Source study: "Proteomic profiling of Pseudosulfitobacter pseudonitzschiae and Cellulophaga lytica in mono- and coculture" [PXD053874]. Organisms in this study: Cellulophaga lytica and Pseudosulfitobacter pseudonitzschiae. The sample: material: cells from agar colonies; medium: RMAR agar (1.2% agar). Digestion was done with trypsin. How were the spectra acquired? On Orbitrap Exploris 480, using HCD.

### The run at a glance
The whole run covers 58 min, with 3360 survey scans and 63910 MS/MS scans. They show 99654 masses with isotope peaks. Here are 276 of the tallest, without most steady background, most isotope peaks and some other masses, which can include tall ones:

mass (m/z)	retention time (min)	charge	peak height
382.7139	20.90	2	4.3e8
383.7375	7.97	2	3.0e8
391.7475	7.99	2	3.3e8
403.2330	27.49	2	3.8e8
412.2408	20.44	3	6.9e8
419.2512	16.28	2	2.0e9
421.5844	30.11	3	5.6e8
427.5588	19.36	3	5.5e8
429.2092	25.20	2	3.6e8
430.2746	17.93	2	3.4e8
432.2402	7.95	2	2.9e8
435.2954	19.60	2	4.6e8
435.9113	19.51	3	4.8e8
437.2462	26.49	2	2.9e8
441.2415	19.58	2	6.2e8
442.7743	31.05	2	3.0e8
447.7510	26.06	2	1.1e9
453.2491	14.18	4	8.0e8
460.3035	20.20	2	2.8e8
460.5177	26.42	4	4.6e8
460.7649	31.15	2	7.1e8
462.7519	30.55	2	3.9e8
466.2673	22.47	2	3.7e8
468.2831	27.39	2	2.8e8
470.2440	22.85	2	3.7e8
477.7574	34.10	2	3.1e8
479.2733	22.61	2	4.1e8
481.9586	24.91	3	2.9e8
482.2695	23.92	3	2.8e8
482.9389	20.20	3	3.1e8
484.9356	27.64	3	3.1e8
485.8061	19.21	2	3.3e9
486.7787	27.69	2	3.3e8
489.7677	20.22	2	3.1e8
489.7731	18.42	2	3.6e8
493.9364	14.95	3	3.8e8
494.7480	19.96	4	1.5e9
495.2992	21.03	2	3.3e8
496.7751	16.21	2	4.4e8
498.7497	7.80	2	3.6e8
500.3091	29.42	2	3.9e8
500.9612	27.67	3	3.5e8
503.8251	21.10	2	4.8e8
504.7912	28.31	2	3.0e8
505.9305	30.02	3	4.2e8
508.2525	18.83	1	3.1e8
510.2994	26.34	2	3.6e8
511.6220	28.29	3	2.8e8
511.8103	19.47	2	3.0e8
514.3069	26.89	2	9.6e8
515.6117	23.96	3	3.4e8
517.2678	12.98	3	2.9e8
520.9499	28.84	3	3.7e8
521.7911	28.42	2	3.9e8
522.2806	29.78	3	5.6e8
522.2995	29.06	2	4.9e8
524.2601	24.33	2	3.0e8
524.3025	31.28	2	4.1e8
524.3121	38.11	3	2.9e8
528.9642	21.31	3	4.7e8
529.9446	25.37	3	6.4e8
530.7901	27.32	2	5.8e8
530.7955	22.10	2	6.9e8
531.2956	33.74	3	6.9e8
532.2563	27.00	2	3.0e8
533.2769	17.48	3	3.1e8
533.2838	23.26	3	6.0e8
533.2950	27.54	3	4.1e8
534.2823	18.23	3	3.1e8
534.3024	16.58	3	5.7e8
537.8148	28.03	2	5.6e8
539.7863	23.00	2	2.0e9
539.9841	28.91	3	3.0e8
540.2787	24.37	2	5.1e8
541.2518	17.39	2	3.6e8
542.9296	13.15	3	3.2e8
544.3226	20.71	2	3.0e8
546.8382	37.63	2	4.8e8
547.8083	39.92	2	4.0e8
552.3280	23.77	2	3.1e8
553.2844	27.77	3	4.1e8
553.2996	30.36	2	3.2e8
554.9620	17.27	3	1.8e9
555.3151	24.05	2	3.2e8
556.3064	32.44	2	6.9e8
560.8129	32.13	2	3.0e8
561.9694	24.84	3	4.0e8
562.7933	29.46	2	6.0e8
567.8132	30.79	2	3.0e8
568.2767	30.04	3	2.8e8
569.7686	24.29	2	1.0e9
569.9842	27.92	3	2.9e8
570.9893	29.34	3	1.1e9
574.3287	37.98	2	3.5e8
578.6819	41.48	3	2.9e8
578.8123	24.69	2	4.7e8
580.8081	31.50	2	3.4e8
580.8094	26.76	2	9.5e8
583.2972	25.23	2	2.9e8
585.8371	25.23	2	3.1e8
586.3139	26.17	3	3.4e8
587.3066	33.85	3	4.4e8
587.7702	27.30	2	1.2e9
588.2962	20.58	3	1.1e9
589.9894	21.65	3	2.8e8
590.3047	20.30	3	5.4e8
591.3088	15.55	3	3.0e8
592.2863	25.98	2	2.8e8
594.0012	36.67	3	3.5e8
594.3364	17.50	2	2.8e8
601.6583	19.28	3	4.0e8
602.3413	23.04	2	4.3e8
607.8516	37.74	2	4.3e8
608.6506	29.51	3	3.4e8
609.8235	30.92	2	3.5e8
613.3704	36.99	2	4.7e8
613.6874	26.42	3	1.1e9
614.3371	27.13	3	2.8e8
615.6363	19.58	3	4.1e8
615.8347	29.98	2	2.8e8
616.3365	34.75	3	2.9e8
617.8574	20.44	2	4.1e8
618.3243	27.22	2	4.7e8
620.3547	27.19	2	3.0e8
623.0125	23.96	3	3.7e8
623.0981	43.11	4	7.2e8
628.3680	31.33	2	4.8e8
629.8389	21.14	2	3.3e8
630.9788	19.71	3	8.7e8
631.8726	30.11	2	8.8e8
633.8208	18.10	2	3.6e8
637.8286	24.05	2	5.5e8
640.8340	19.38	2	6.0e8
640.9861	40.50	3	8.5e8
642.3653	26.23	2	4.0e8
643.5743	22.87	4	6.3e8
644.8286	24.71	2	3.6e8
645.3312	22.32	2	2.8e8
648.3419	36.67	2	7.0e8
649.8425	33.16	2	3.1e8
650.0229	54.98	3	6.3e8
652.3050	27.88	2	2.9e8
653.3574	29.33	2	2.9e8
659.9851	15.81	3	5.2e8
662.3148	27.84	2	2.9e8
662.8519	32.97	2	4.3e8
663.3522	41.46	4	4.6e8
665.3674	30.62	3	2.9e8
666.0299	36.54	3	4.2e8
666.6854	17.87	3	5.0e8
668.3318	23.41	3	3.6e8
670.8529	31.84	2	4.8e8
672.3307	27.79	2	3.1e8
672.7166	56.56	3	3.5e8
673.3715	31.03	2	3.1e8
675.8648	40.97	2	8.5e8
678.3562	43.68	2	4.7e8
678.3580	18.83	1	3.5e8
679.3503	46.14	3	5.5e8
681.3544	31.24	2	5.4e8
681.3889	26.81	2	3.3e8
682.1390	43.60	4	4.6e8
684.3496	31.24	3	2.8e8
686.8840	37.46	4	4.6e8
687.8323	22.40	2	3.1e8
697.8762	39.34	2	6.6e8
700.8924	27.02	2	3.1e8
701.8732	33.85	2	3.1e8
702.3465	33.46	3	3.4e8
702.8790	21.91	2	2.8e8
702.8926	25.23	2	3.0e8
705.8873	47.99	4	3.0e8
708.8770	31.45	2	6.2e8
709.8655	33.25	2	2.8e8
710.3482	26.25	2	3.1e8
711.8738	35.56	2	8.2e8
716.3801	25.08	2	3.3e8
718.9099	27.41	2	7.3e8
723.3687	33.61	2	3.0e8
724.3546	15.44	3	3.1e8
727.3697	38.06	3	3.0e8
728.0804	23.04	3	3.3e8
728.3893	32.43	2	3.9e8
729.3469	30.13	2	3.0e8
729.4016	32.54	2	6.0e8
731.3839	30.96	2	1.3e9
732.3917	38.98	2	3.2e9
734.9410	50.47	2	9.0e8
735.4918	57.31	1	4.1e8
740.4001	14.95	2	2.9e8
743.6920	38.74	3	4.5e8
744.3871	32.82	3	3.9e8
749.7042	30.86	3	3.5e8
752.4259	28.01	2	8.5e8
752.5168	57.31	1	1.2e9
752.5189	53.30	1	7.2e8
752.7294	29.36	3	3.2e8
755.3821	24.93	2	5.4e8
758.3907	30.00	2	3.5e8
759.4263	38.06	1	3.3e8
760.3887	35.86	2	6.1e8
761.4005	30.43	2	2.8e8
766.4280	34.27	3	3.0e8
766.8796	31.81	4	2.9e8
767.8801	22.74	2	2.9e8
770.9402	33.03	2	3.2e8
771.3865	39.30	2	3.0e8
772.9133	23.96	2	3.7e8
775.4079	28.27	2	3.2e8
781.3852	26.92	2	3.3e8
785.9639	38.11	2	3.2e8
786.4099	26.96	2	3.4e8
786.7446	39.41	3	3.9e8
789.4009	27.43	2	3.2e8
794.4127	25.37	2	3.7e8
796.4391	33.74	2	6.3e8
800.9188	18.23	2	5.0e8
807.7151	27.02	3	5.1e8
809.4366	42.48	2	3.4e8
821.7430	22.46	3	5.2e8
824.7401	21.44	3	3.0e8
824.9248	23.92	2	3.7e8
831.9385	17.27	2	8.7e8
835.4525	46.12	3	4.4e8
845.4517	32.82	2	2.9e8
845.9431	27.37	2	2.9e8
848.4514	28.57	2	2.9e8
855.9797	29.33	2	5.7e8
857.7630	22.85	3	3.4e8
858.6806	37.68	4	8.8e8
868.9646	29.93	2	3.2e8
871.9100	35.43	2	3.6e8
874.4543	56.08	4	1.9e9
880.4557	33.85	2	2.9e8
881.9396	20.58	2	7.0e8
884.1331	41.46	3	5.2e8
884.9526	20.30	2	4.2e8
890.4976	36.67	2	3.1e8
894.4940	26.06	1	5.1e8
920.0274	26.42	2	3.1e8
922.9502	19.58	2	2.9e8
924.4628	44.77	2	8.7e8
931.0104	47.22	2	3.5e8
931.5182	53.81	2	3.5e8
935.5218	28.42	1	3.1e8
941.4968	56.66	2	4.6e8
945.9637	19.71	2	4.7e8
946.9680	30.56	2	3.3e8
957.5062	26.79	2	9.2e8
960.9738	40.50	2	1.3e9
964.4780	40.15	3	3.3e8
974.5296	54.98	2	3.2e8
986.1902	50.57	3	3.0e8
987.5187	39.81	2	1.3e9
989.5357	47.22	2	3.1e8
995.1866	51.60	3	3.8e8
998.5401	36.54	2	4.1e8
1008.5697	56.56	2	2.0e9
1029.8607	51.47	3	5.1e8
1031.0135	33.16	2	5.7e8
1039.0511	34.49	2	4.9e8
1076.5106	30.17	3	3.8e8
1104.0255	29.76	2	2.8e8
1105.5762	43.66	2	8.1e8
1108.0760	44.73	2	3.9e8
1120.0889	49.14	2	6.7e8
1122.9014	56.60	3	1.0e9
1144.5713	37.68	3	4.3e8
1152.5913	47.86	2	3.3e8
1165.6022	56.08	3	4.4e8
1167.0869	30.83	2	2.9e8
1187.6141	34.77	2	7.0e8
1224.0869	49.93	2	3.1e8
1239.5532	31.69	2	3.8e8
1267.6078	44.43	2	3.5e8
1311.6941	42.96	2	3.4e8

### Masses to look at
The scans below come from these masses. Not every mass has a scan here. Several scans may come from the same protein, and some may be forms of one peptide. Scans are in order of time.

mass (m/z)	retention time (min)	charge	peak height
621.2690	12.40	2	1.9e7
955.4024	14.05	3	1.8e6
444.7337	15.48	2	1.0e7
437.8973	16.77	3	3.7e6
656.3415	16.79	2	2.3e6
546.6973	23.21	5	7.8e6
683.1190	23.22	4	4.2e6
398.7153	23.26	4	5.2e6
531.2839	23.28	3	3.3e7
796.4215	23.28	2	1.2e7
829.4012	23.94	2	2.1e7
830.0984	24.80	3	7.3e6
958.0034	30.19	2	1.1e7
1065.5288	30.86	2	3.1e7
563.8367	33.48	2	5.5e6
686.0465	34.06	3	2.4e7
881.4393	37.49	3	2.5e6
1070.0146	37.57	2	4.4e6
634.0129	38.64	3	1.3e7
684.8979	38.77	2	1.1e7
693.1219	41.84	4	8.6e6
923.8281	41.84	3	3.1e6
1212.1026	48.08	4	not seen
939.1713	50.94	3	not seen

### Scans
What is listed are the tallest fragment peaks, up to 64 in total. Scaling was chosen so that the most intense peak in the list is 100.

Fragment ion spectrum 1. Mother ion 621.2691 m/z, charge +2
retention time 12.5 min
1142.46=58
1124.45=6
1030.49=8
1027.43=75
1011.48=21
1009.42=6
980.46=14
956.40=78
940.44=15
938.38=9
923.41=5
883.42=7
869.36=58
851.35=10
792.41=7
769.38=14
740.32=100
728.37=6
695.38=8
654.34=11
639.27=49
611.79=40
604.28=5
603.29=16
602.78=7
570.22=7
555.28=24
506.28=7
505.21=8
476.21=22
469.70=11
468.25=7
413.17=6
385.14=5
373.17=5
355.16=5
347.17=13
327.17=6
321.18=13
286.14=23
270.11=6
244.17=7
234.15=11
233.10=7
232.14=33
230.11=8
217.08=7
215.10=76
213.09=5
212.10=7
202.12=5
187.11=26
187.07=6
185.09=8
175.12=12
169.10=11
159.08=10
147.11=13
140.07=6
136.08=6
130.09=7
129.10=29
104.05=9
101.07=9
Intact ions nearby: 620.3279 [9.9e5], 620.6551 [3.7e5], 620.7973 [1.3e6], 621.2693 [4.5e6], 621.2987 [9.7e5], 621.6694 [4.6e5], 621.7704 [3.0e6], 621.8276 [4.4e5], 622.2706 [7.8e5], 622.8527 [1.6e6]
Leading candidate: not identified
Several fragments fit a peptide of similar m/z: QTAGNDVSFSSK, 2+, precursor 620.79. Ions: y(1) 147.11, b(2) 230.11, y(2) 234.15, y(3) 321.18, y(4) 468.25, y(5) 555.28, y(6) 654.34, y(7) 769.38, y(9) 940.44, y(10) 1011.48

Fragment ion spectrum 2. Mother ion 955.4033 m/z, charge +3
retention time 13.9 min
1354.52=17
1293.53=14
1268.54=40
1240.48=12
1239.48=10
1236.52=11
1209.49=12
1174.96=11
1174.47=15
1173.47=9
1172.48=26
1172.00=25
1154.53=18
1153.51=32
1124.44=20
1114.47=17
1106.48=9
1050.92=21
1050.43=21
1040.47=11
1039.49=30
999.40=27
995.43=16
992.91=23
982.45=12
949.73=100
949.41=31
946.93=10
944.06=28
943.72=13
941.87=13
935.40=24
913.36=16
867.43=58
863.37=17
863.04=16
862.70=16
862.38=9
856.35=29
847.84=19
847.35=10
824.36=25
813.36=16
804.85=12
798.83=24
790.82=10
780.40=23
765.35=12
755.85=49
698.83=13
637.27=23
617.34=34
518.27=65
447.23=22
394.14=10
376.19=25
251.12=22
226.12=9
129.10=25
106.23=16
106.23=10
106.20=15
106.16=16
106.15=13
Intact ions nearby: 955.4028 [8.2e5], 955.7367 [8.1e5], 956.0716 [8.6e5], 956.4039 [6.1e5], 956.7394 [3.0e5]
Leading candidate: unassigned

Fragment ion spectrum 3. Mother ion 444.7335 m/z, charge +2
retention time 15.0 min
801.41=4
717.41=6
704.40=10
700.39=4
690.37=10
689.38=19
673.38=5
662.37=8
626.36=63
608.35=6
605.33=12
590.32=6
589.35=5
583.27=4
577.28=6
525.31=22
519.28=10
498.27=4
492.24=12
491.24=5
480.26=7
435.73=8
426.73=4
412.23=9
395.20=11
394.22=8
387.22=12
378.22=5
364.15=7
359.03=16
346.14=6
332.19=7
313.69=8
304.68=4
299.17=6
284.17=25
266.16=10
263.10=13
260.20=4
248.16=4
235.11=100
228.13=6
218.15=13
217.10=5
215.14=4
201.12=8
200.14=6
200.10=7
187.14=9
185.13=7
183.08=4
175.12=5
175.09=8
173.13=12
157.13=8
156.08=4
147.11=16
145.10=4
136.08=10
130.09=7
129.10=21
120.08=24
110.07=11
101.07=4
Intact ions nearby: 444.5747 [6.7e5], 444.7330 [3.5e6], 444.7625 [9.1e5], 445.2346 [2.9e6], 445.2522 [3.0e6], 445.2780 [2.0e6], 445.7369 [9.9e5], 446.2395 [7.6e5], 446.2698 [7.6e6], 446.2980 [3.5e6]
Leading candidate: DFTLQHK
Match confidence: 0.99
Other candidates: none found
Peak labels:
mz,ion
235.11,a(2)
626.36,y(5)
284.17,y(2)
120.08,immonium F
525.31,y(4)
129.10,y(1)-H2O
147.11,y(1)
263.10,b(2)
387.22,y(6) 2+
110.07,immonium H
395.20,y(3)-NH3
266.16,y(2)-H2O
187.14,int. TL-CO
412.23,y(3)
435.73,p-H2O 2+
313.69,y(5) 2+
394.22,y(3)-H2O
364.15,b(3)
480.26,int. TLQH
130.09,y(1)-NH3
608.35,y(5)-H2O
346.14,b(3)-H2O
378.22,y(6)-H2O 2+
101.07,immonium Q
215.14,int. TL
304.68,y(5)-H2O 2+

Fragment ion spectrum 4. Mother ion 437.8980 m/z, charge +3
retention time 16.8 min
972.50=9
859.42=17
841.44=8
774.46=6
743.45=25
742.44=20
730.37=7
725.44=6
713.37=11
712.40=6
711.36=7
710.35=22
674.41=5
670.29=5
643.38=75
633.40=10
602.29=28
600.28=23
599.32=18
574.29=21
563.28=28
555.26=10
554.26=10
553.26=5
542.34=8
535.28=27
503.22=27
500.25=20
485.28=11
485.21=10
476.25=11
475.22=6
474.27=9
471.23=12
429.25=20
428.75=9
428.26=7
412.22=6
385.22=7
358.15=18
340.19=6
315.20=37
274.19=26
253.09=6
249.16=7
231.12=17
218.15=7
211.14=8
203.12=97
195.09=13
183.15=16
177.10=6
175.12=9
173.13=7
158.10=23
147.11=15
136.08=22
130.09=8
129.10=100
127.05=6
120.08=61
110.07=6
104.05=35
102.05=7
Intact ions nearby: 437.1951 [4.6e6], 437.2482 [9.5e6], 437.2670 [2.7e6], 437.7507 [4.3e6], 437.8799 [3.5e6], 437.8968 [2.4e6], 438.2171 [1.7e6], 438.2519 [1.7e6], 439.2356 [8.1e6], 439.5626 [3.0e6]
Leading candidate: GHYIELVDHTK
Match confidence: 0.99
Other candidates: none found
Peak labels:
mz,ion
129.10,y(1)-H2O
600.28,b(5)
136.08,immonium Y
500.25,y(4)
599.32,y(5)
358.15,b(3)
147.11,y(1)
195.09,b(2)
471.23,b(4)
713.37,b(6)
841.44,y(7)
130.09,y(1)-NH3
102.05,immonium E
385.22,y(3)
412.22,y(7)-H2O 2+
712.40,y(6)
110.07,immonium H
Apparently also in the isolation window: RDGSSVFSSDVR, 3+, precursor 437.88. Ions: y(1) 175.12, y(2) 274.19, y(4) 476.25, b(5) 503.22, y(5) 563.28, b(6) 602.29, y(6) 710.35

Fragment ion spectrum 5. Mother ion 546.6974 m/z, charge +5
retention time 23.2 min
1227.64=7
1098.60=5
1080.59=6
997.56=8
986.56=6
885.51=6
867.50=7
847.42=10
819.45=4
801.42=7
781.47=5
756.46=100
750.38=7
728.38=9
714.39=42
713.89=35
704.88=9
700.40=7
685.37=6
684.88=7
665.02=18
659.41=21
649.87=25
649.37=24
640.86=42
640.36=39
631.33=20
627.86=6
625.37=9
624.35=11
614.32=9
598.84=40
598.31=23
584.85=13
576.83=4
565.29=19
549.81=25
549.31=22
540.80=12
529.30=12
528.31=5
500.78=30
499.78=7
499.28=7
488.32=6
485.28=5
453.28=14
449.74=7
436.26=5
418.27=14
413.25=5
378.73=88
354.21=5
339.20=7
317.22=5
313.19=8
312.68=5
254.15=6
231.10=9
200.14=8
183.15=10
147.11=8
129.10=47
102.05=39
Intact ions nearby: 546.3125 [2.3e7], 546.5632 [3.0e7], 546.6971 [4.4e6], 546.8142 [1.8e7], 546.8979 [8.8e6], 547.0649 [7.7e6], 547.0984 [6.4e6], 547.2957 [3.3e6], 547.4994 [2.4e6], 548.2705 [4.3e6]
Leading candidate: IKGNPNLTVVGHMTDKNEGVHLISR
Match confidence: 0.99
Other candidates: none found
Peak labels:
mz,ion
102.05,immonium E
598.31,y(16) 3+
631.33,y(17) 3+
565.29,y(15) 3+
665.02,y(18) 3+
624.35,b(6)
847.42,y(15) 2+
625.37,y(5)
313.19,y(5) 2+
750.38,y(13) 2+
684.88,y(12) 2+
488.32,y(4)
354.21,y(6)-NH3 2+
413.25,b(4)
781.47,y(7)
312.68,b(6) 2+
576.83,y(10) 2+
Apparently also in the isolation window: KAPGVVYREPVTEPLQTGIK, 4+, precursor 546.31. Ions: y(1) 147.11, b(2) 200.14, y(3) 317.22, y(4) 418.27, b(5) 453.28, y(6) 659.41, y(7) 756.46, y(8) 885.51, y(9) 986.56

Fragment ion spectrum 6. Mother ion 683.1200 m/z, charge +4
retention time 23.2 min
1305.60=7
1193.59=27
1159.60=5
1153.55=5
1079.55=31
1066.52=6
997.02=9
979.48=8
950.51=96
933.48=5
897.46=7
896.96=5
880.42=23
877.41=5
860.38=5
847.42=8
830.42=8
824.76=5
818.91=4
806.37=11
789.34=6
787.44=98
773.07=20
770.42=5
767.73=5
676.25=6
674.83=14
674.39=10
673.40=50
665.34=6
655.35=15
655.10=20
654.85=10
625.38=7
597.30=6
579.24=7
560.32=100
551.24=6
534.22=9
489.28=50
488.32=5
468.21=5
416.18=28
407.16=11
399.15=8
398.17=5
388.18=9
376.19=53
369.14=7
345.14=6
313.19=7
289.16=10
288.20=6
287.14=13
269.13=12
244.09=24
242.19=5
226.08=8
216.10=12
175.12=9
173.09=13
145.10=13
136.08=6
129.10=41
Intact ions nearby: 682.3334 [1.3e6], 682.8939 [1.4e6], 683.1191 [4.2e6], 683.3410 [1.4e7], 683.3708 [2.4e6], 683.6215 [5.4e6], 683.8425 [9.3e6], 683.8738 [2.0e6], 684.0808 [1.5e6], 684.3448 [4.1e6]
The same neutral mass as scan 5, at another charge and at about the same time. Recurring here: scan 5's y(4), y(5), y(5) 2+ and y(15) 2+.
Leading candidate: IKGNPNLTVVGHMTDKNEGVHLISR
Match confidence: 0.90
Other candidates: none found
Peak labels:
mz,ion
655.10,y(24) 4+ isotope
773.07,y(21) 3+
655.35,y(24) 4+ 2nd isotope
654.85,y(24) 4+
997.02,y(18) 2+
175.12,y(1)
847.42,y(15) 2+
313.19,y(5) 2+
897.46,y(16) 2+ isotope
625.38,y(5)
896.96,y(16) 2+
488.32,y(4)
242.19,b(2)
818.91,y(14) 2+
Apparently also in the isolation window: ATNEYNLALSNR, 2+, precursor 683.34. Ions: b(2) 173.09, b(3) 287.14, y(2) 289.16, y(3) 376.19, b(4) 416.18, y(4) 489.28, y(5) 560.32, y(6) 673.40, y(7) 787.44, b(7) 806.37, y(8) 950.51, y(9) 1079.55, y(10) 1193.59

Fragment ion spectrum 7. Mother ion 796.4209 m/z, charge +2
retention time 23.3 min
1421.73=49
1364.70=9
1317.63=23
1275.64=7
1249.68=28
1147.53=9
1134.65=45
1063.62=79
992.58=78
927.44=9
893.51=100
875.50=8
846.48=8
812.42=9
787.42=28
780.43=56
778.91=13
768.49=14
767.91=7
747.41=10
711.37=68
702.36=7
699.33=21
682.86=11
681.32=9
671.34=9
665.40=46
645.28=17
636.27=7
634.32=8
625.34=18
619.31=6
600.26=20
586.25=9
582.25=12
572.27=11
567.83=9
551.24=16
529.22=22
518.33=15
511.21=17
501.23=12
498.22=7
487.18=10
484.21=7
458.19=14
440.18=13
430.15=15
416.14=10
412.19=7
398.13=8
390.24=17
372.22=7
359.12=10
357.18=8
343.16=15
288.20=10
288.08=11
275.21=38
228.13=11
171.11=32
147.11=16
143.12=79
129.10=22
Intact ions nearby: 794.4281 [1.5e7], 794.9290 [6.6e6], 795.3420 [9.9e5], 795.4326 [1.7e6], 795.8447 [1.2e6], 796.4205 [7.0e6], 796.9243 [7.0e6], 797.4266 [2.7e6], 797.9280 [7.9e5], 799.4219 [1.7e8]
Leading candidate: GIGDDAAVIDFKDKK
Match confidence: 0.99
Other candidates: none found
Peak labels:
mz,ion
893.51,y(7)
1063.62,y(9)
143.12,a(2)
992.58,y(8)
711.37,y(13) 2+
780.43,y(6)
1421.73,y(13)
665.40,y(5)
1134.65,y(10)
275.21,y(2)
171.11,b(2)
1249.68,y(11)
1317.63,b(13)
129.10,y(1)-H2O
529.22,b(6)
699.33,b(8)
600.26,b(7)
625.34,y(11) 2+
390.24,y(3)
511.21,b(6)-H2O
147.11,y(1)
518.33,y(4)
343.16,b(4)
458.19,b(5)
440.18,b(5)-H2O
582.25,b(7)-H2O
501.23,a(6)
288.08,int. GDD
572.27,a(7)
682.86,y(12) 2+
228.13,b(3)
359.12,int. GDDA
671.34,a(8)
681.32,b(8)-H2O
1364.70,y(12)
567.83,y(10) 2+
812.42,b(9)
927.44,b(10)
357.18,int. DAAV
875.50,y(7)-H2O
372.22,y(3)-H2O
702.36,y(13)-H2O 2+
767.91,y(14) 2+

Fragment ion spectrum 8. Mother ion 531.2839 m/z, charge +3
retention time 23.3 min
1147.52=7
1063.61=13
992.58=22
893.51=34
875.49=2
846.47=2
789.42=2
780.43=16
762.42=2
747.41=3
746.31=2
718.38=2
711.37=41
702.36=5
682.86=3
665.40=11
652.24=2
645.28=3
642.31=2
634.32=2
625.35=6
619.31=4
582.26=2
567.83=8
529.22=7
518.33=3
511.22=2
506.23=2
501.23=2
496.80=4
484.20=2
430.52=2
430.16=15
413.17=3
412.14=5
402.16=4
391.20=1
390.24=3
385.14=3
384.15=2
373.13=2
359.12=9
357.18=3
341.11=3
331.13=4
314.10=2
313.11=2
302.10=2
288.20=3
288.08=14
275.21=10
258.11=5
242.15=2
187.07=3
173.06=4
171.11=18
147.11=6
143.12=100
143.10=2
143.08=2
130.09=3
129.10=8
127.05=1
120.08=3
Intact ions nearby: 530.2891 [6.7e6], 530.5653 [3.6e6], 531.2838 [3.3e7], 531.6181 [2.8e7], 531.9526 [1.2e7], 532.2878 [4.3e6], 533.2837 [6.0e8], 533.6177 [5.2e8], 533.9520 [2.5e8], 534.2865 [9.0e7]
The same neutral mass as scan 7, at another charge and at about the same time. Shared peaks include that scan's y(6), y(7), y(8), y(9), y(10) 2+, y(11) 2+, y(12) 2+ and y(13) 2+.
Leading candidate: GIGDDAAVIDFKDKK
Match confidence: 0.99
Other candidates: none found
Peak labels:
mz,ion
143.12,a(2)
711.37,y(13) 2+
893.51,y(7)
992.58,y(8)
171.11,b(2)
780.43,y(6)
288.08,int. GDD
1063.61,y(9)
665.40,y(5)
275.21,y(2)
359.12,int. GDDA
129.10,y(1)-H2O
567.83,y(10) 2+
529.22,b(6)
625.35,y(11) 2+
147.11,y(1)
702.36,y(13)-H2O 2+
258.11,int. DAA
496.80,y(8) 2+
173.06,int. GD
390.24,y(3)
518.33,y(4)
682.86,y(12) 2+
357.18,int. DAAV
187.07,int. DA
120.08,immonium F
130.09,y(1)-NH3
511.22,b(6)-H2O
302.10,int. DDA
501.23,a(6)
506.23,int. DFKD
373.13,int. DDAA
582.26,b(7)-H2O
875.49,y(7)-H2O
242.15,int. AAV
143.08,int. AA
762.42,y(6)-H2O
391.20,int. DFK

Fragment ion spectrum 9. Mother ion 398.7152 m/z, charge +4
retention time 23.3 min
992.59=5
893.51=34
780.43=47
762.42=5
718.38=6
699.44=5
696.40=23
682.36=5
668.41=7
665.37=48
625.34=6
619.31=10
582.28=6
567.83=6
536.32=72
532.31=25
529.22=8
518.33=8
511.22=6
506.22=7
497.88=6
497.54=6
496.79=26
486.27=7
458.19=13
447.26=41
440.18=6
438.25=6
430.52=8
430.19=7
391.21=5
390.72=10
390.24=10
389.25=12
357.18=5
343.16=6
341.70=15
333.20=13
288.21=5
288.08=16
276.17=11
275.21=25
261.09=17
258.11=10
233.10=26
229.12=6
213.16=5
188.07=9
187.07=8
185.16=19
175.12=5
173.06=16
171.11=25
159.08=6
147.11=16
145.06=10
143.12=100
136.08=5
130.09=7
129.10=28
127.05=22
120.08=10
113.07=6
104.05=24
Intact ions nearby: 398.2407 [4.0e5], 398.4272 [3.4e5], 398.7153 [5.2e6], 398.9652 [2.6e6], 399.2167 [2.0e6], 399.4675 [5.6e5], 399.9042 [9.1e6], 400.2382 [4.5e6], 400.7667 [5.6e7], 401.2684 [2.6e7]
The same neutral mass as scan 8, at another charge and at about the same time. The peaks in common include that scan's y(2), y(4), y(6), y(7), y(8), y(8) 2+, y(10) 2+ and y(11) 2+.
Leading candidate: GIGDDAAVIDFKDKK
Match confidence: 0.99
Other candidates: none found
Peak labels:
mz,ion
143.12,a(2)
780.43,y(6)
447.26,y(7) 2+
893.51,y(7)
129.10,y(1)-H2O
496.79,y(8) 2+
275.21,y(2)
171.11,b(2)
532.31,y(9) 2+
185.16,int. VI-CO
173.06,int. GD
288.08,int. GDD
147.11,y(1)
458.19,b(5)
333.20,y(5) 2+
276.17,int. FK
258.11,int. DAA
145.06,int. GD-CO
120.08,immonium F
390.72,y(6) 2+
529.22,b(6)
518.33,y(4)
187.07,int. DA
506.22,int. DFKD
430.19,a(5)
130.09,y(1)-NH3
567.83,y(10) 2+
229.12,int. ID
159.08,int. DA-CO
625.34,y(11) 2+
440.18,b(5)-H2O
511.22,b(6)-H2O
438.25,y(7)-H2O 2+
343.16,b(4)
357.18,int. DAAV
213.16,int. VI
762.42,y(6)-H2O
992.59,y(8)

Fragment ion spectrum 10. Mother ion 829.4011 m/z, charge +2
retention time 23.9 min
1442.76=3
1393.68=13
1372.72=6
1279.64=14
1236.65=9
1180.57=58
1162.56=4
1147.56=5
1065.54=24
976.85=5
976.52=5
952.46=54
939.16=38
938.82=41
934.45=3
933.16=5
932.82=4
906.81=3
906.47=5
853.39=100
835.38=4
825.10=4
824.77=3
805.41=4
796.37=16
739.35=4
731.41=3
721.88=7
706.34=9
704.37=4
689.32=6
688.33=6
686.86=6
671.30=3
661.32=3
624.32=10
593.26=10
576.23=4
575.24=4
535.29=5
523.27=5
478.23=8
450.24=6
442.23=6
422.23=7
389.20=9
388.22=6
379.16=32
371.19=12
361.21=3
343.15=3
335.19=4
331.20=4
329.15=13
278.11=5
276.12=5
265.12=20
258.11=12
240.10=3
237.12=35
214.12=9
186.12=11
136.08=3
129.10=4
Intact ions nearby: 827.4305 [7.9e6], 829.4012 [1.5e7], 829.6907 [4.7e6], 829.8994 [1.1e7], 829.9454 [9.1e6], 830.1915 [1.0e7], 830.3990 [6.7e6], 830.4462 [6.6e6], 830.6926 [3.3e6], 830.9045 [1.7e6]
Leading candidate: TYNVDLVGGDTTSSTK
Match confidence: 0.99
Other candidates: none found
Peak labels:
mz,ion
853.39,y(9)
1180.57,y(12)
952.46,y(10)
237.12,a(2)
379.16,b(3)
1065.54,y(11)
265.12,b(2)
796.37,y(8)
1279.64,y(13)
1393.68,y(14)
329.15,int. NVD
186.12,int. NV-CO
624.32,y(6)
593.26,b(5)
214.12,int. NV
706.34,b(6)
478.23,b(4)
422.23,y(4)
450.24,a(4)
688.33,b(6)-H2O
442.23,int. NVDL
689.32,b(6)-NH3
278.11,int. YN
523.27,y(5)
576.23,b(5)-NH3
335.19,y(3)
129.10,y(1)-H2O
835.38,y(9)-H2O
805.41,b(7)
575.24,b(5)-H2O
1162.56,y(12)-H2O
739.35,y(7)
136.08,immonium Y
934.45,y(10)-H2O
Apparently also in the isolation window: SSTIIPSGTPVHRPNGQTLPKGEETPVFGPSK, 4+, precursor 829.69. Ions: b(3) 276.12, y(3) 331.20, y(4) 388.22, b(4) 389.20, y(5) 535.29, y(7) 731.41, y(11) 1147.56, y(13) 1372.72

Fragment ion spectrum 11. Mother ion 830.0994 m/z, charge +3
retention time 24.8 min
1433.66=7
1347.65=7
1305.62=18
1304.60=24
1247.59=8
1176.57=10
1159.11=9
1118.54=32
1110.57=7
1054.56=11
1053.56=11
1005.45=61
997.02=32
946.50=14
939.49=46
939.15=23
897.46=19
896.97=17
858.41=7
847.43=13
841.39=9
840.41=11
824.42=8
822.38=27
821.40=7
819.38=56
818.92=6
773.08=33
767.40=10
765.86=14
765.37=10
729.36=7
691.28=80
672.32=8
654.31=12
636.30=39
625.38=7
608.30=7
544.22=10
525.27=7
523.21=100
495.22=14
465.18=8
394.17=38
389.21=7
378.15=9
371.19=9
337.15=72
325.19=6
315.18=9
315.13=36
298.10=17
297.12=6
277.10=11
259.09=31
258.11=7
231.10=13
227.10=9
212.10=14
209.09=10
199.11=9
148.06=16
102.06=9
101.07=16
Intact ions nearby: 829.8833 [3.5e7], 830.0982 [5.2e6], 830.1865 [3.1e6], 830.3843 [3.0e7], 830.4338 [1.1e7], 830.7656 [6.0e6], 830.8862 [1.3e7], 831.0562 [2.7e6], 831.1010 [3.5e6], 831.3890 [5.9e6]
Against scan 6, the neutral mass is about 241.17 Da lighter. Recurring here: that scan's y(5), y(14) 2+, y(15) 2+, y(16) 2+, y(18) 2+ and y(21) 3+.
Leading candidate: GNPNLTVVGHMTDKNEGVHLISR
Match confidence: 0.90
Other candidates: none found
Peak labels:
mz,ion
773.08,y(21) 3+
997.02,y(18) 2+
896.97,y(16) 2+
946.50,y(17) 2+
847.43,y(15) 2+
1053.56,y(19) 2+
1159.11,y(21) 2+
102.06,immonium E
824.42,p-NH3 3+
1110.57,y(20) 2+
625.38,y(5)
818.92,y(14) 2+
Apparently also in the isolation window: EPQGEIWKPESTEE, 2+, precursor 829.88. Ions: y(1) 148.06, b(2) 227.10, y(2) 277.10, y(3) 378.15, y(4) 465.18, b(6) 654.31, y(6) 691.28, y(7) 819.38, y(8) 1005.45, y(9) 1118.54, y(10) 1247.59, y(11) 1304.60

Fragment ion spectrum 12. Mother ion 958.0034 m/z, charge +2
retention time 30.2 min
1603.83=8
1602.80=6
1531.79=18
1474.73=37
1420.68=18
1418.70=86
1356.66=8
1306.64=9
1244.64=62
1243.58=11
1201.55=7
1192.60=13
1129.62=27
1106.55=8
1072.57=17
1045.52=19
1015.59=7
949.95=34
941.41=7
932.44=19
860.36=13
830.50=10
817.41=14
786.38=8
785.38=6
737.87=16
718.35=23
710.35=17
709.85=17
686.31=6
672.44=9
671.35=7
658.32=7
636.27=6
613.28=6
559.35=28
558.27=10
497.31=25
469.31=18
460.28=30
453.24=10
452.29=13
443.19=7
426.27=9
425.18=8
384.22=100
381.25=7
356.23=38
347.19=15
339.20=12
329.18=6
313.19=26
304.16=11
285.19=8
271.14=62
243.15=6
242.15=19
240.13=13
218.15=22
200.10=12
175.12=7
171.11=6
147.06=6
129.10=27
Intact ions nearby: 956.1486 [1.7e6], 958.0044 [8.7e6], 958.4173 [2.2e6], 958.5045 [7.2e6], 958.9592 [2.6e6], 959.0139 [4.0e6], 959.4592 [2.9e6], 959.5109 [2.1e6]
Leading candidate: none found
Several fragments fit a peptide of similar m/z: QAGGEPANFLDVGGTADAAR, 2+, precursor 958.96. Ions: y(1) 175.12, b(2) 200.10, b(5) 443.19, y(8) 718.35, y(9) 817.41, y(10) 932.44, y(11) 1045.52, y(12) 1192.60, y(13) 1306.64, y(15) 1474.73

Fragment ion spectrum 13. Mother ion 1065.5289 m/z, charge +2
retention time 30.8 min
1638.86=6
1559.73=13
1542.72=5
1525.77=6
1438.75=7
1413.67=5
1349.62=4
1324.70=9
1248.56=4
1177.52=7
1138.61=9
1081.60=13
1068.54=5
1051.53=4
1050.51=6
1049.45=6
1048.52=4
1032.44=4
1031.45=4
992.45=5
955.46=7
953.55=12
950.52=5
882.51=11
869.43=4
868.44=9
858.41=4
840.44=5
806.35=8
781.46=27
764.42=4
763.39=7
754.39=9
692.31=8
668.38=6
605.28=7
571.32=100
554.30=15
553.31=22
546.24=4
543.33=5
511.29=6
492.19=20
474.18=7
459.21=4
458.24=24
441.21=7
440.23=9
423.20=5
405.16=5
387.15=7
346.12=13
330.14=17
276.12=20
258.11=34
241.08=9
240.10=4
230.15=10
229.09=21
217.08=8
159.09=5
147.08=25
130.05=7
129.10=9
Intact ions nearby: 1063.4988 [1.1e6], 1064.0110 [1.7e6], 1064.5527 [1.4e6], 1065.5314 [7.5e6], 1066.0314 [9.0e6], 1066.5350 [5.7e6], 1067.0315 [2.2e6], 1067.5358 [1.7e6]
Leading candidate: NNTKIPITAQGWNSLSEEQ
Match confidence: 0.99
Other candidates: none found
Peak labels:
mz,ion
571.32,b(5)
258.11,y(2)-H2O
781.46,b(7)
147.08,y(1)
458.24,b(4)
553.31,b(5)-H2O
229.09,b(2)
492.19,y(4)
276.12,y(2)
330.14,b(3)
554.30,b(5)-NH3
1081.60,b(10)
1559.73,y(14)
346.12,int. SEE
953.55,b(9)
882.51,b(8)
230.15,int. TK
440.23,b(4)-H2O
754.39,b(14)-H2O 2+
1324.70,b(12)
217.08,int. SE
692.31,y(6)
806.35,y(7)
387.15,y(3)-H2O
1438.75,b(13)
441.21,b(4)-NH3
763.39,b(14) 2+
130.05,y(1)-NH3
605.28,y(5)
474.18,y(4)-H2O
1177.52,y(10)
1049.45,y(9)
511.29,int. PITAQ
1638.86,b(15)
1525.77,b(14)
1542.72,y(14)-NH3
543.33,a(5)
405.16,y(3)
159.09,immonium W
1248.56,y(11)
1032.44,y(9)-H2O isotope
1031.45,y(9)-H2O

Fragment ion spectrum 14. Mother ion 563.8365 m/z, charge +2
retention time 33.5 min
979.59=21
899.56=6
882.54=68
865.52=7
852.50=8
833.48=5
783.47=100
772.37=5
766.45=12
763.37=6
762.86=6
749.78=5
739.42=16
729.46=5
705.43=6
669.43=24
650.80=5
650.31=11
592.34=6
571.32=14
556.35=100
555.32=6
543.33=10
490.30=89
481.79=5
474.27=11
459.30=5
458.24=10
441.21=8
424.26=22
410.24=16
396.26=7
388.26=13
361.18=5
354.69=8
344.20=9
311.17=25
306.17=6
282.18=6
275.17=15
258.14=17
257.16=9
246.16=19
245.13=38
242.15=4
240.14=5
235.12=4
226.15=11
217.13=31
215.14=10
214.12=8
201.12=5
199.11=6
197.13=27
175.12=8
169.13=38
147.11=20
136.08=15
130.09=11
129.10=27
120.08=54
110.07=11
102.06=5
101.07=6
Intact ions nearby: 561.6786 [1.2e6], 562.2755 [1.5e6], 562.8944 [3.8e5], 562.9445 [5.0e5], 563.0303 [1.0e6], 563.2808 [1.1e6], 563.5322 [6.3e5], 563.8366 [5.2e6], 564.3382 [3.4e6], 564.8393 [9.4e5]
Leading candidate: QKPSINALQK
Match confidence: 0.70
Other candidates: QKSPINALQK (prob. 0.05)
Peak labels (first sequence):
mz,ion
129.10,y(1)-H2O
147.11,y(1)
258.14,y(2)-NH3
739.42,b(7)
275.17,y(2)
388.26,y(3)
130.09,y(1)-NH3
257.16,b(2)
852.50,b(8)
101.07,a(1)
555.32,p-NH3 2+
240.14,b(2)-NH3
459.30,y(4)

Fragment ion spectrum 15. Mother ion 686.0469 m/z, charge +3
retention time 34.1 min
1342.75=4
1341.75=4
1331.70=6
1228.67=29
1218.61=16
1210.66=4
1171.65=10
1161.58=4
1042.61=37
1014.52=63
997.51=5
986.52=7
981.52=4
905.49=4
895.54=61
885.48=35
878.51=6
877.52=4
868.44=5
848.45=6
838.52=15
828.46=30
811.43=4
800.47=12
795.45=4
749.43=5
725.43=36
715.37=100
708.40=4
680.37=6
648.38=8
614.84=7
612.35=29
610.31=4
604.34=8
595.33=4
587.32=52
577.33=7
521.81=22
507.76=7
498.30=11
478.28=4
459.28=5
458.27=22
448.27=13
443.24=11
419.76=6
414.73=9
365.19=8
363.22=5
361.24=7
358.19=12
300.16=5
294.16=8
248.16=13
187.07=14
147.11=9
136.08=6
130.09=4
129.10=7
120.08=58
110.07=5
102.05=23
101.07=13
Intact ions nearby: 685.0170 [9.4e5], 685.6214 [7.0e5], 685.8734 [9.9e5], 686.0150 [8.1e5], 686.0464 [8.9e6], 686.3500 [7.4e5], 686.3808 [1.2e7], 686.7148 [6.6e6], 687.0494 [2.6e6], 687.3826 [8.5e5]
Leading candidate: RTSLEQLGEFGLINHLTK
Match confidence: 0.99
Other candidates: none found
Peak labels:
mz,ion
715.37,b(6)
1014.52,b(9)
895.54,y(8)
120.08,immonium F
587.32,b(5)
1042.61,y(9)
725.43,y(6)
885.48,b(8)
828.46,b(7)
1228.67,y(11)
612.35,y(5)
102.05,immonium E
521.81,y(9) 2+
458.27,b(4)
1218.61,b(11)
838.52,y(7)
187.07,int. GE
101.07,immonium Q
248.16,y(2)
448.27,y(8) 2+
800.47,a(7)
358.19,b(6) 2+
498.30,y(4)
443.24,b(8) 2+
1171.65,y(10)
414.73,b(7) 2+
147.11,y(1)
365.19,int. INH
294.16,b(5) 2+
986.52,a(9)
361.24,y(3)
614.84,y(11) 2+
129.10,y(1)-H2O
507.76,b(9) 2+
1331.70,b(12)
680.37,p-NH3 3+
878.51,y(8)-NH3
419.76,y(7) 2+
848.45,b(15) 2+
300.16,int. LGE
110.07,immonium H
363.22,y(6) 2+
130.09,y(1)-NH3
811.43,b(7)-NH3
1210.66,y(11)-H2O
1342.75,y(12) isotope
1161.58,b(10)
1341.75,y(12)
595.33,y(5)-NH3
708.40,y(6)-NH3
877.52,y(8)-H2O

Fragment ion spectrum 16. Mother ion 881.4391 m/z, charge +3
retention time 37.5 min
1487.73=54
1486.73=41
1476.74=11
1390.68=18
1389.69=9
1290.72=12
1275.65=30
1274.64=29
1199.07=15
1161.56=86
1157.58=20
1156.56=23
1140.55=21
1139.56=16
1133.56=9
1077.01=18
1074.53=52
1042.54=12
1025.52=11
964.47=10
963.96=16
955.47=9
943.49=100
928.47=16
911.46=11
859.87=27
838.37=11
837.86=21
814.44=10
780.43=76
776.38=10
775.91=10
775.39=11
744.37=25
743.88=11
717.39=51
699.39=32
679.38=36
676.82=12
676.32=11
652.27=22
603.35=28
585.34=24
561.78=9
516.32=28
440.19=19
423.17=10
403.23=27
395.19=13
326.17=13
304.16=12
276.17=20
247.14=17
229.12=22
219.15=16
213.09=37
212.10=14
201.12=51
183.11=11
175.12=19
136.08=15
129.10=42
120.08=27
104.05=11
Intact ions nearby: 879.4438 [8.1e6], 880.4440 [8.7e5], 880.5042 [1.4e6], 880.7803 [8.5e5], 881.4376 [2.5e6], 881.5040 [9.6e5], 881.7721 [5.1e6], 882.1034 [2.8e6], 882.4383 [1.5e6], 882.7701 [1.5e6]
Leading candidate: EVFKVNPNNNPDLSMYTYIVER
Match confidence: 0.99
Other candidates: none found
Peak labels:
mz,ion
943.49,y(7)
1161.56,y(9)
780.43,y(6)
1487.73,y(12) isotope
1074.53,y(8)
717.39,b(6)
201.12,a(2)
1486.73,y(12)
213.09,int. PD
679.38,y(5)
699.39,b(6)-H2O
1275.65,y(10) isotope
1274.64,y(10)
603.35,b(5)
516.32,y(4)
403.23,y(3)
120.08,immonium F
585.34,b(5)-H2O
1156.56,b(10)
229.12,b(2)
652.27,int. PNNNPD
276.17,int. FK
440.19,int. NPNN
175.12,y(1)
247.14,int. VF
1139.56,b(10)-NH3
219.15,int. VF-CO
1199.07,y(20)-NH3 2+
136.08,immonium Y
212.10,int. NP
326.17,int. PDL
676.82,b(12)-NH3 2+ isotope
304.16,y(2)
1042.54,b(9)
104.05,immonium M
676.32,b(12)-NH3 2+
1025.52,b(9)-NH3
911.46,b(8)-NH3
743.88,y(12) 2+
776.38,b(14)-NH3 2+
814.44,b(7)
1389.69,y(11)

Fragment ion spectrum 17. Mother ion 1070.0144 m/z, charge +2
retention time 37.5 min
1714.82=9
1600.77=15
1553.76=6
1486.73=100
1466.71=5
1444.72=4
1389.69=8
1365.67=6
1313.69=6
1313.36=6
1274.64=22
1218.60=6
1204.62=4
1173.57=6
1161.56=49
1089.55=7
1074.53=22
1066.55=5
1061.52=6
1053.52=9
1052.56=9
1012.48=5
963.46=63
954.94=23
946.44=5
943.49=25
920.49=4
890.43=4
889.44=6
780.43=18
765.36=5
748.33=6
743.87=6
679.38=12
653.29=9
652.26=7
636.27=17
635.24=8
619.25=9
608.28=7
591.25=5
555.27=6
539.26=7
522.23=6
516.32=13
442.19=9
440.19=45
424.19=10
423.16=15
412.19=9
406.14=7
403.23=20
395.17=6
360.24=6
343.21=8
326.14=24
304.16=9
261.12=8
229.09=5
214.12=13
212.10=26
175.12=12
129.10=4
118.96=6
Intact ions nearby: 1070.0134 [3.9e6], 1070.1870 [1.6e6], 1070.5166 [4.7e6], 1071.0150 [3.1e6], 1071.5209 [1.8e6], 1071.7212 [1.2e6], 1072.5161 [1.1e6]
Compared with scan 16, the neutral mass is about 503.28 Da lighter. The peaks in common include scan 16's y(6), y(7), y(8), y(9), y(10), y(11), y(12) and y(12) 2+. Shifted by that mass: that scan's b(6) to 214.12 (b(2) here), b(9) to 539.26 (b(5) here), b(10) to 653.29 (b(6) here).
Leading candidate: VNPNNNPDLSMYTYIVER
Match confidence: 0.99
Other candidates: none found
Peak labels:
mz,ion
1486.73,y(12)
963.46,y(16) 2+
1161.56,y(9)
440.19,int. NPNN
212.10,int. NP
943.49,y(7)
954.94,y(16)-NH3 2+
1274.64,y(10)
1074.53,y(8)
403.23,y(3)
780.43,y(6)
636.27,b(6)-NH3
1600.77,y(13)
516.32,y(4)
214.12,b(2)
175.12,y(1)
679.38,y(5)
653.29,b(6)
1714.82,y(14)
304.16,y(2)
1389.69,y(11)
539.26,b(5)
1061.52,p-NH3 2+
522.23,b(5)-NH3
743.87,y(12) 2+
229.09,int. NN

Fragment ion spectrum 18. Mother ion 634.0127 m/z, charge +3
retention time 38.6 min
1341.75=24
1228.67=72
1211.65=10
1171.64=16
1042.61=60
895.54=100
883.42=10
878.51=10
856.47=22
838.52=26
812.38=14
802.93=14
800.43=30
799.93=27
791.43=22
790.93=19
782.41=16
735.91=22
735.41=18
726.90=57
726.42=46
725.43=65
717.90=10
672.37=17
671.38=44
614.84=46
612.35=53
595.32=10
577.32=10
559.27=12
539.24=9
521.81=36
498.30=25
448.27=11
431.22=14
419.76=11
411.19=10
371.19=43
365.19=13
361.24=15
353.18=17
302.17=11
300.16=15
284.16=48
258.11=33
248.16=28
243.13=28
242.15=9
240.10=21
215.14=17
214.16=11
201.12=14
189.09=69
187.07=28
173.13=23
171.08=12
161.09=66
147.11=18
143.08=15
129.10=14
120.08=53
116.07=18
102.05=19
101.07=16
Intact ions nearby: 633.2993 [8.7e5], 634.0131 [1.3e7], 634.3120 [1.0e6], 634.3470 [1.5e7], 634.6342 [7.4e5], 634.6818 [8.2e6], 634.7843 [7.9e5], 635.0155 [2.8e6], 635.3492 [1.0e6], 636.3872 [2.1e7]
Against scan 15, the neutral mass is about 156.10 Da lighter. The peaks in common include that scan's y(8), y(8) 2+, y(9), y(9) 2+, y(10), y(11), y(11) 2+ and y(12). Moved by the same mass: that scan's b(4) to 302.17 (b(3) here), b(5) to 431.22 (b(4) here), b(6) to 559.27 (b(5) here).
Leading candidate: TSLEQLGEFGLINHLTK
Match confidence: 0.99
Other candidates: none found
Peak labels:
mz,ion
895.54,y(8)
1228.67,y(11)
189.09,b(2)
161.09,a(2)
725.43,y(6)
1042.61,y(9)
726.90,y(13)-NH3 2+
120.08,immonium F
612.35,y(5)
284.16,b(3)-H2O
614.84,y(11) 2+
671.38,y(12) 2+
371.19,int. LEQ
521.81,y(9) 2+
258.11,int. EQ
800.43,y(14) 2+ isotope
243.13,int. LE
248.16,y(2)
187.07,int. GE
799.93,y(14) 2+
838.52,y(7)
498.30,y(4)
1341.75,y(12)
173.13,int. SL-CO
791.43,y(14)-NH3 2+
856.47,y(15) 2+
240.10,int. EQ-H2O
790.93,y(14)-H2O 2+
102.05,immonium E
735.41,y(13) 2+
147.11,y(1)
116.07,y(2)-NH3 2+
215.14,int. LT
353.18,int. LEQ-H2O
1171.64,y(10)
101.07,immonium Q
361.24,y(3)
300.16,int. LGE
431.22,b(4)
129.10,y(1)-H2O
201.12,int. SL
365.19,int. INH
171.08,b(2)-H2O
559.27,b(5)
214.16,int. QL-CO
302.17,b(3)
448.27,y(8) 2+
419.76,y(7) 2+
878.51,y(8)-NH3
577.32,y(10)-H2O 2+
595.32,y(5)-NH3
1211.65,y(11)-NH3
242.15,int. QL

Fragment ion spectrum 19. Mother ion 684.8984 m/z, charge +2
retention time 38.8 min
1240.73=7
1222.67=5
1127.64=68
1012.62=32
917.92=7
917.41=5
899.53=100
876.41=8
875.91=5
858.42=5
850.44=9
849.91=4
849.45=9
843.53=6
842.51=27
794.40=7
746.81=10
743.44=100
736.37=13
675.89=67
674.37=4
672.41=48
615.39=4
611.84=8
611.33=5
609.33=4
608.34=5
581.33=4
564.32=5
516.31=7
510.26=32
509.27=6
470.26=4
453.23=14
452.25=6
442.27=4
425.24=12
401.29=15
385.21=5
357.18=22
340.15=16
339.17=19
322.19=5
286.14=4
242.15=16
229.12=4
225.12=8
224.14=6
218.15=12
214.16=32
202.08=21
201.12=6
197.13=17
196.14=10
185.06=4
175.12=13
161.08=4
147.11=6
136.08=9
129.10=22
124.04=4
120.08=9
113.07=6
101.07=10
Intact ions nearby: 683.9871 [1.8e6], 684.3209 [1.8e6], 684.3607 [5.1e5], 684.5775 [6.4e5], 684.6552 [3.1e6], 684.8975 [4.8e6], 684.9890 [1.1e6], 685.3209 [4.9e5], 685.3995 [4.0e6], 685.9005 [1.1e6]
Leading candidate: QLDLGVAGVDLIR
Match confidence: 0.99
Other candidates: none found
Peak labels:
mz,ion
743.44,y(7)
899.53,y(9)
1127.64,y(11)
675.89,p-H2O 2+
672.41,y(6)
510.26,b(5)-NH3
214.16,a(2)
1012.62,y(10)
842.51,y(8)
357.18,b(3)
339.17,b(3)-H2O
340.15,b(3)-NH3
242.15,b(2)
401.29,y(3)
453.23,b(4)-NH3
175.12,y(1)
101.07,a(1)
225.12,b(2)-NH3
1240.73,y(12)
516.31,y(4)
509.27,b(5)-H2O
224.14,b(2)-H2O
201.12,int. LD-CO
452.25,b(4)-H2O
608.34,b(6)-H2O
385.21,int. DLGV
286.14,int. DLG
609.33,b(6)-NH3
615.39,y(5)
229.12,int. LD
470.26,b(4)
442.27,a(4)

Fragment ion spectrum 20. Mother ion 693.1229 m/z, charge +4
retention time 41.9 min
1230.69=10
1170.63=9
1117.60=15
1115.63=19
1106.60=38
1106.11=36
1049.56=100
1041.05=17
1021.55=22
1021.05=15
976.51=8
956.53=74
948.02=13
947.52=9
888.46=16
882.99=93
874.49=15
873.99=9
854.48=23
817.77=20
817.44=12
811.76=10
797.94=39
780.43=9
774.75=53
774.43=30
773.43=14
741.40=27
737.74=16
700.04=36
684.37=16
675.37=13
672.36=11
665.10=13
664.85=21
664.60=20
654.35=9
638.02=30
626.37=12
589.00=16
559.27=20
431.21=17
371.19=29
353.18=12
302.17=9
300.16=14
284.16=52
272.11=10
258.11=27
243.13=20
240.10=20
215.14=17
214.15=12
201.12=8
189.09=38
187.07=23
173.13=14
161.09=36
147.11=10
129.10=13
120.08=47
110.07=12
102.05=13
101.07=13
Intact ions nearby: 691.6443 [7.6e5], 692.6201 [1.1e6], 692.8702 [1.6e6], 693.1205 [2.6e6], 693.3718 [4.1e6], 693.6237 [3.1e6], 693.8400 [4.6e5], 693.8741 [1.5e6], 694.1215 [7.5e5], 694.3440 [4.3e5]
Compared with scan 18, this peptide measures about 869.45 Da heavier. Recurring here: that scan's b(2), b(3), b(4), b(5) and y(1). Shifted by that mass, divided by the ion's charge: scan 18's y(2) to 1117.60 (y(9) here), y(3) to 1230.69 (y(10) here), y(7) 2+ to 854.48 (y(14) 2+ here), y(8) 2+ to 882.99 (y(15) 2+ here), y(9) 2+ to 956.53 (y(16) 2+ here).
Leading candidate: TSLEQLGEFGLINHLTKDFTLQHK
Match confidence: 0.99
Other candidates: none found
Peak labels:
mz,ion
1049.56,y(18) 2+
882.99,y(15) 2+
956.53,y(16) 2+
284.16,b(3)-H2O
120.08,immonium F
797.94,y(13) 2+
189.09,b(2)
1106.11,y(19) 2+
700.04,y(18) 3+
161.09,a(2)
638.02,y(16) 3+
371.19,int. LEQ
258.11,int. EQ
741.40,y(12) 2+
187.07,int. GE
854.48,y(14) 2+
1021.55,y(17) 2+ isotope
243.13,int. LE
240.10,int. EQ-H2O
559.27,b(5)
431.21,b(4)
1041.05,y(18)-NH3 2+
215.14,int. LT
737.74,y(19) 3+
589.00,y(15) 3+
888.46,y(7)
684.37,y(11) 2+
1117.60,y(9)
1021.05,y(17) 2+
874.49,y(15)-NH3 2+
173.13,int. SL-CO
300.16,int. LGE
773.43,y(6)
102.05,immonium E
129.10,y(1)-H2O
675.37,y(11)-H2O 2+
101.07,immonium Q
948.02,y(16)-NH3 2+
353.18,int. LEQ-H2O
626.37,y(5)
110.07,immonium H
672.36,b(6)
147.11,y(1)
1230.69,y(10)
780.43,y(20) 3+
873.99,y(15)-H2O 2+
947.52,y(16)-H2O 2+
654.35,b(6)-H2O
302.17,b(3)
201.12,int. SL

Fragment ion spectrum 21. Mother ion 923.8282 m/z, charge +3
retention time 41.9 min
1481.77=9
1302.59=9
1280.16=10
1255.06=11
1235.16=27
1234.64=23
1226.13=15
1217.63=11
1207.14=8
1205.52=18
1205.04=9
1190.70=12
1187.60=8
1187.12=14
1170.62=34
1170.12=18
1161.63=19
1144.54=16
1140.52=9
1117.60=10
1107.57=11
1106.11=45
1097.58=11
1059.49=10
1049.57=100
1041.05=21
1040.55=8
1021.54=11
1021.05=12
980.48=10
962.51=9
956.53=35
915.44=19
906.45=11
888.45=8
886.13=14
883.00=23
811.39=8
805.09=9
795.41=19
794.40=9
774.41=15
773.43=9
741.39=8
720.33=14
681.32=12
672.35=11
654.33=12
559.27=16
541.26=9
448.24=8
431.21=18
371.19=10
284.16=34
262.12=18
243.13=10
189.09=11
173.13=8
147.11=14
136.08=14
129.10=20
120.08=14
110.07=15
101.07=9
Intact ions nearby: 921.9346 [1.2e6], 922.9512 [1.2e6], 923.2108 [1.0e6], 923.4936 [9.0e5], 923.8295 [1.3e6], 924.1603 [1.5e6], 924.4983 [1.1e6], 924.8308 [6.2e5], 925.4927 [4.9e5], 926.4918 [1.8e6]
The same neutral mass as scan 20, in a different charge state and at about the same time. Recurring here: that scan's y(7), y(9), y(12) 2+, y(15) 2+, y(16) 2+, y(17) 2+, y(18) 2+ and y(19) 2+.
Leading candidate: TSLEQLGEFGLINHLTKDFTLQHK
Match confidence: 0.99
Other candidates: none found
Peak labels:
mz,ion
1049.57,y(18) 2+
1106.11,y(19) 2+
956.53,y(16) 2+
284.16,b(3)-H2O
1170.62,b(21)-H2O 2+
883.00,y(15) 2+
1234.64,y(21) 2+
1041.05,y(18)-NH3 2+
129.10,y(1)-H2O
1161.63,y(20)-NH3 2+
431.21,b(4)
1170.12,y(20) 2+
559.27,b(5)
1226.13,y(21)-NH3 2+
110.07,immonium H
147.11,y(1)
120.08,immonium F
654.33,b(6)-H2O
1021.05,y(17) 2+
189.09,b(2)
672.35,b(6)
1097.58,y(19)-NH3 2+
1117.60,y(9)
243.13,int. LE
371.19,int. LEQ
541.26,b(5)-H2O
773.43,y(6)
101.07,immonium Q
1481.77,y(12)
741.39,y(12) 2+
1040.55,y(18)-H2O 2+
888.45,y(7)

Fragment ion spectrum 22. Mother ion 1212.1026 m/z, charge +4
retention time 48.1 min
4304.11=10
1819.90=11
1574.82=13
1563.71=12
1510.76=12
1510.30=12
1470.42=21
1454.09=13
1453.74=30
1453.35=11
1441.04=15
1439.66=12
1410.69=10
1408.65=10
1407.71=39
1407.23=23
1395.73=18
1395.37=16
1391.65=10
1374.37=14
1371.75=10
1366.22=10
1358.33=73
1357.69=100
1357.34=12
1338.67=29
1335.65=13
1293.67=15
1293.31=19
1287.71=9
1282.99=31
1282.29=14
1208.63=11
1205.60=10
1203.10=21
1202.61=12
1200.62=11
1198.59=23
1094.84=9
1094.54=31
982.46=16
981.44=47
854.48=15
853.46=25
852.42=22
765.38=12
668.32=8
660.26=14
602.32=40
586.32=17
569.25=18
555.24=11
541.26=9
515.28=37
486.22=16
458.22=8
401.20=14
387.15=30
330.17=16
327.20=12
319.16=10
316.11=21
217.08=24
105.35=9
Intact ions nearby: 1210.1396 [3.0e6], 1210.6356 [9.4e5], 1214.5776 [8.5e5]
Leading candidate: unknown

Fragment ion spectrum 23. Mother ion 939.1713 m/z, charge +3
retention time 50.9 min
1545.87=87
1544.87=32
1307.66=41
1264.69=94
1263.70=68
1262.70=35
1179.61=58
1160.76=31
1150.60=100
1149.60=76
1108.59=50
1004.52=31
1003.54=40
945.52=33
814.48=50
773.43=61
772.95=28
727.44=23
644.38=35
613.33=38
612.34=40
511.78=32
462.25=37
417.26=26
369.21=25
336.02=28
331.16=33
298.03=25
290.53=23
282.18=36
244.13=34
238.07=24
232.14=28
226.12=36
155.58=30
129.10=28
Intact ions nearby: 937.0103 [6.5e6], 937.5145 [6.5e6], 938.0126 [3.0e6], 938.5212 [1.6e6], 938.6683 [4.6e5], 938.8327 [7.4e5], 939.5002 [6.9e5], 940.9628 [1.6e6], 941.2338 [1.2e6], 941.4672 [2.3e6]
Leading candidate: NGAKPNDLLVVTGDLGAAYMGLQVLER as its M+1 isotope
Match confidence: 0.90
Other candidates: none found
Peak labels:
mz,ion
1179.61,y(10)
1108.59,y(9)
814.48,y(7)
1307.66,y(12)
462.25,b(9) 2+
226.12,b(5)-NH3 2+
644.38,y(5)
945.52,y(8)
511.78,b(10) 2+

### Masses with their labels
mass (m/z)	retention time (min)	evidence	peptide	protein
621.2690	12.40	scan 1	unknown	-
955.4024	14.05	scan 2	unknown	-
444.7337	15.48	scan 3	DFTLQHK	thiL
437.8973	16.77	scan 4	GHYIELVDHTK	Alpha-L-glutamate ligase, RimK family (F0RHW8)
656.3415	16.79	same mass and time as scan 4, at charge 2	GHYIELVDHTK	Alpha-L-glutamate ligase, RimK family (F0RHW8)
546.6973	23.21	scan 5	IKGNPNLTVVGHMTDKNEGVHLISR	thiL
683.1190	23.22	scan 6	IKGNPNLTVVGHMTDKNEGVHLISR	thiL
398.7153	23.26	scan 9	GIGDDAAVIDFKDKK	thiL
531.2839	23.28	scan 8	GIGDDAAVIDFKDKK	thiL
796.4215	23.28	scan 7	GIGDDAAVIDFKDKK	thiL
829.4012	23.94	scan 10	TYNVDLVGGDTTSSTK	thiL
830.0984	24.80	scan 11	GNPNLTVVGHMTDKNEGVHLISR	thiL
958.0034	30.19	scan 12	unknown	-
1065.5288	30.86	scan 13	NNTKIPITAQGWNSLSEEQ	thiL
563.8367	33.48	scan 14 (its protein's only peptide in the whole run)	QKPSINALQK (uncertain)	tnsB, if the peptide is right (rests on one peptide)
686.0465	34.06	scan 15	RTSLEQLGEFGLINHLTK	thiL
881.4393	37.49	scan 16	EVFKVNPNNNPDLSMYTYIVER	thiL
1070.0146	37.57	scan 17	VNPNNNPDLSMYTYIVER	thiL
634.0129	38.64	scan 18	TSLEQLGEFGLINHLTK	thiL
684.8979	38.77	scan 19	QLDLGVAGVDLIR	Alpha-L-glutamate ligase, RimK family (F0RHW8)
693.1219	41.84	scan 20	TSLEQLGEFGLINHLTKDFTLQHK	thiL
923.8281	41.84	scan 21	TSLEQLGEFGLINHLTKDFTLQHK	thiL
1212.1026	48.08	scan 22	unknown	-
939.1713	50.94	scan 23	NGAKPNDLLVVTGDLGAAYMGLQVLER as its M+1 isotope	thiL

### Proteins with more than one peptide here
- Scans 3, 5, 6, 7, 8, 9, 10, 11, 13, 15, 16, 17, 18, 20, 21 and 23: 12 peptides of Thiamine-monophosphate kinase (thiL, F0R9K3). These scans cover residues 9-33, 38-52, 126-141, 162-188, 191-212 and 307-350 of its 350 residues.
- Scans 4 and 19: 2 peptides of Alpha-L-glutamate ligase, RimK family (Celly_1405, F0RHW8). These scans cover residues 26-36 and 240-252 of its 296 residues.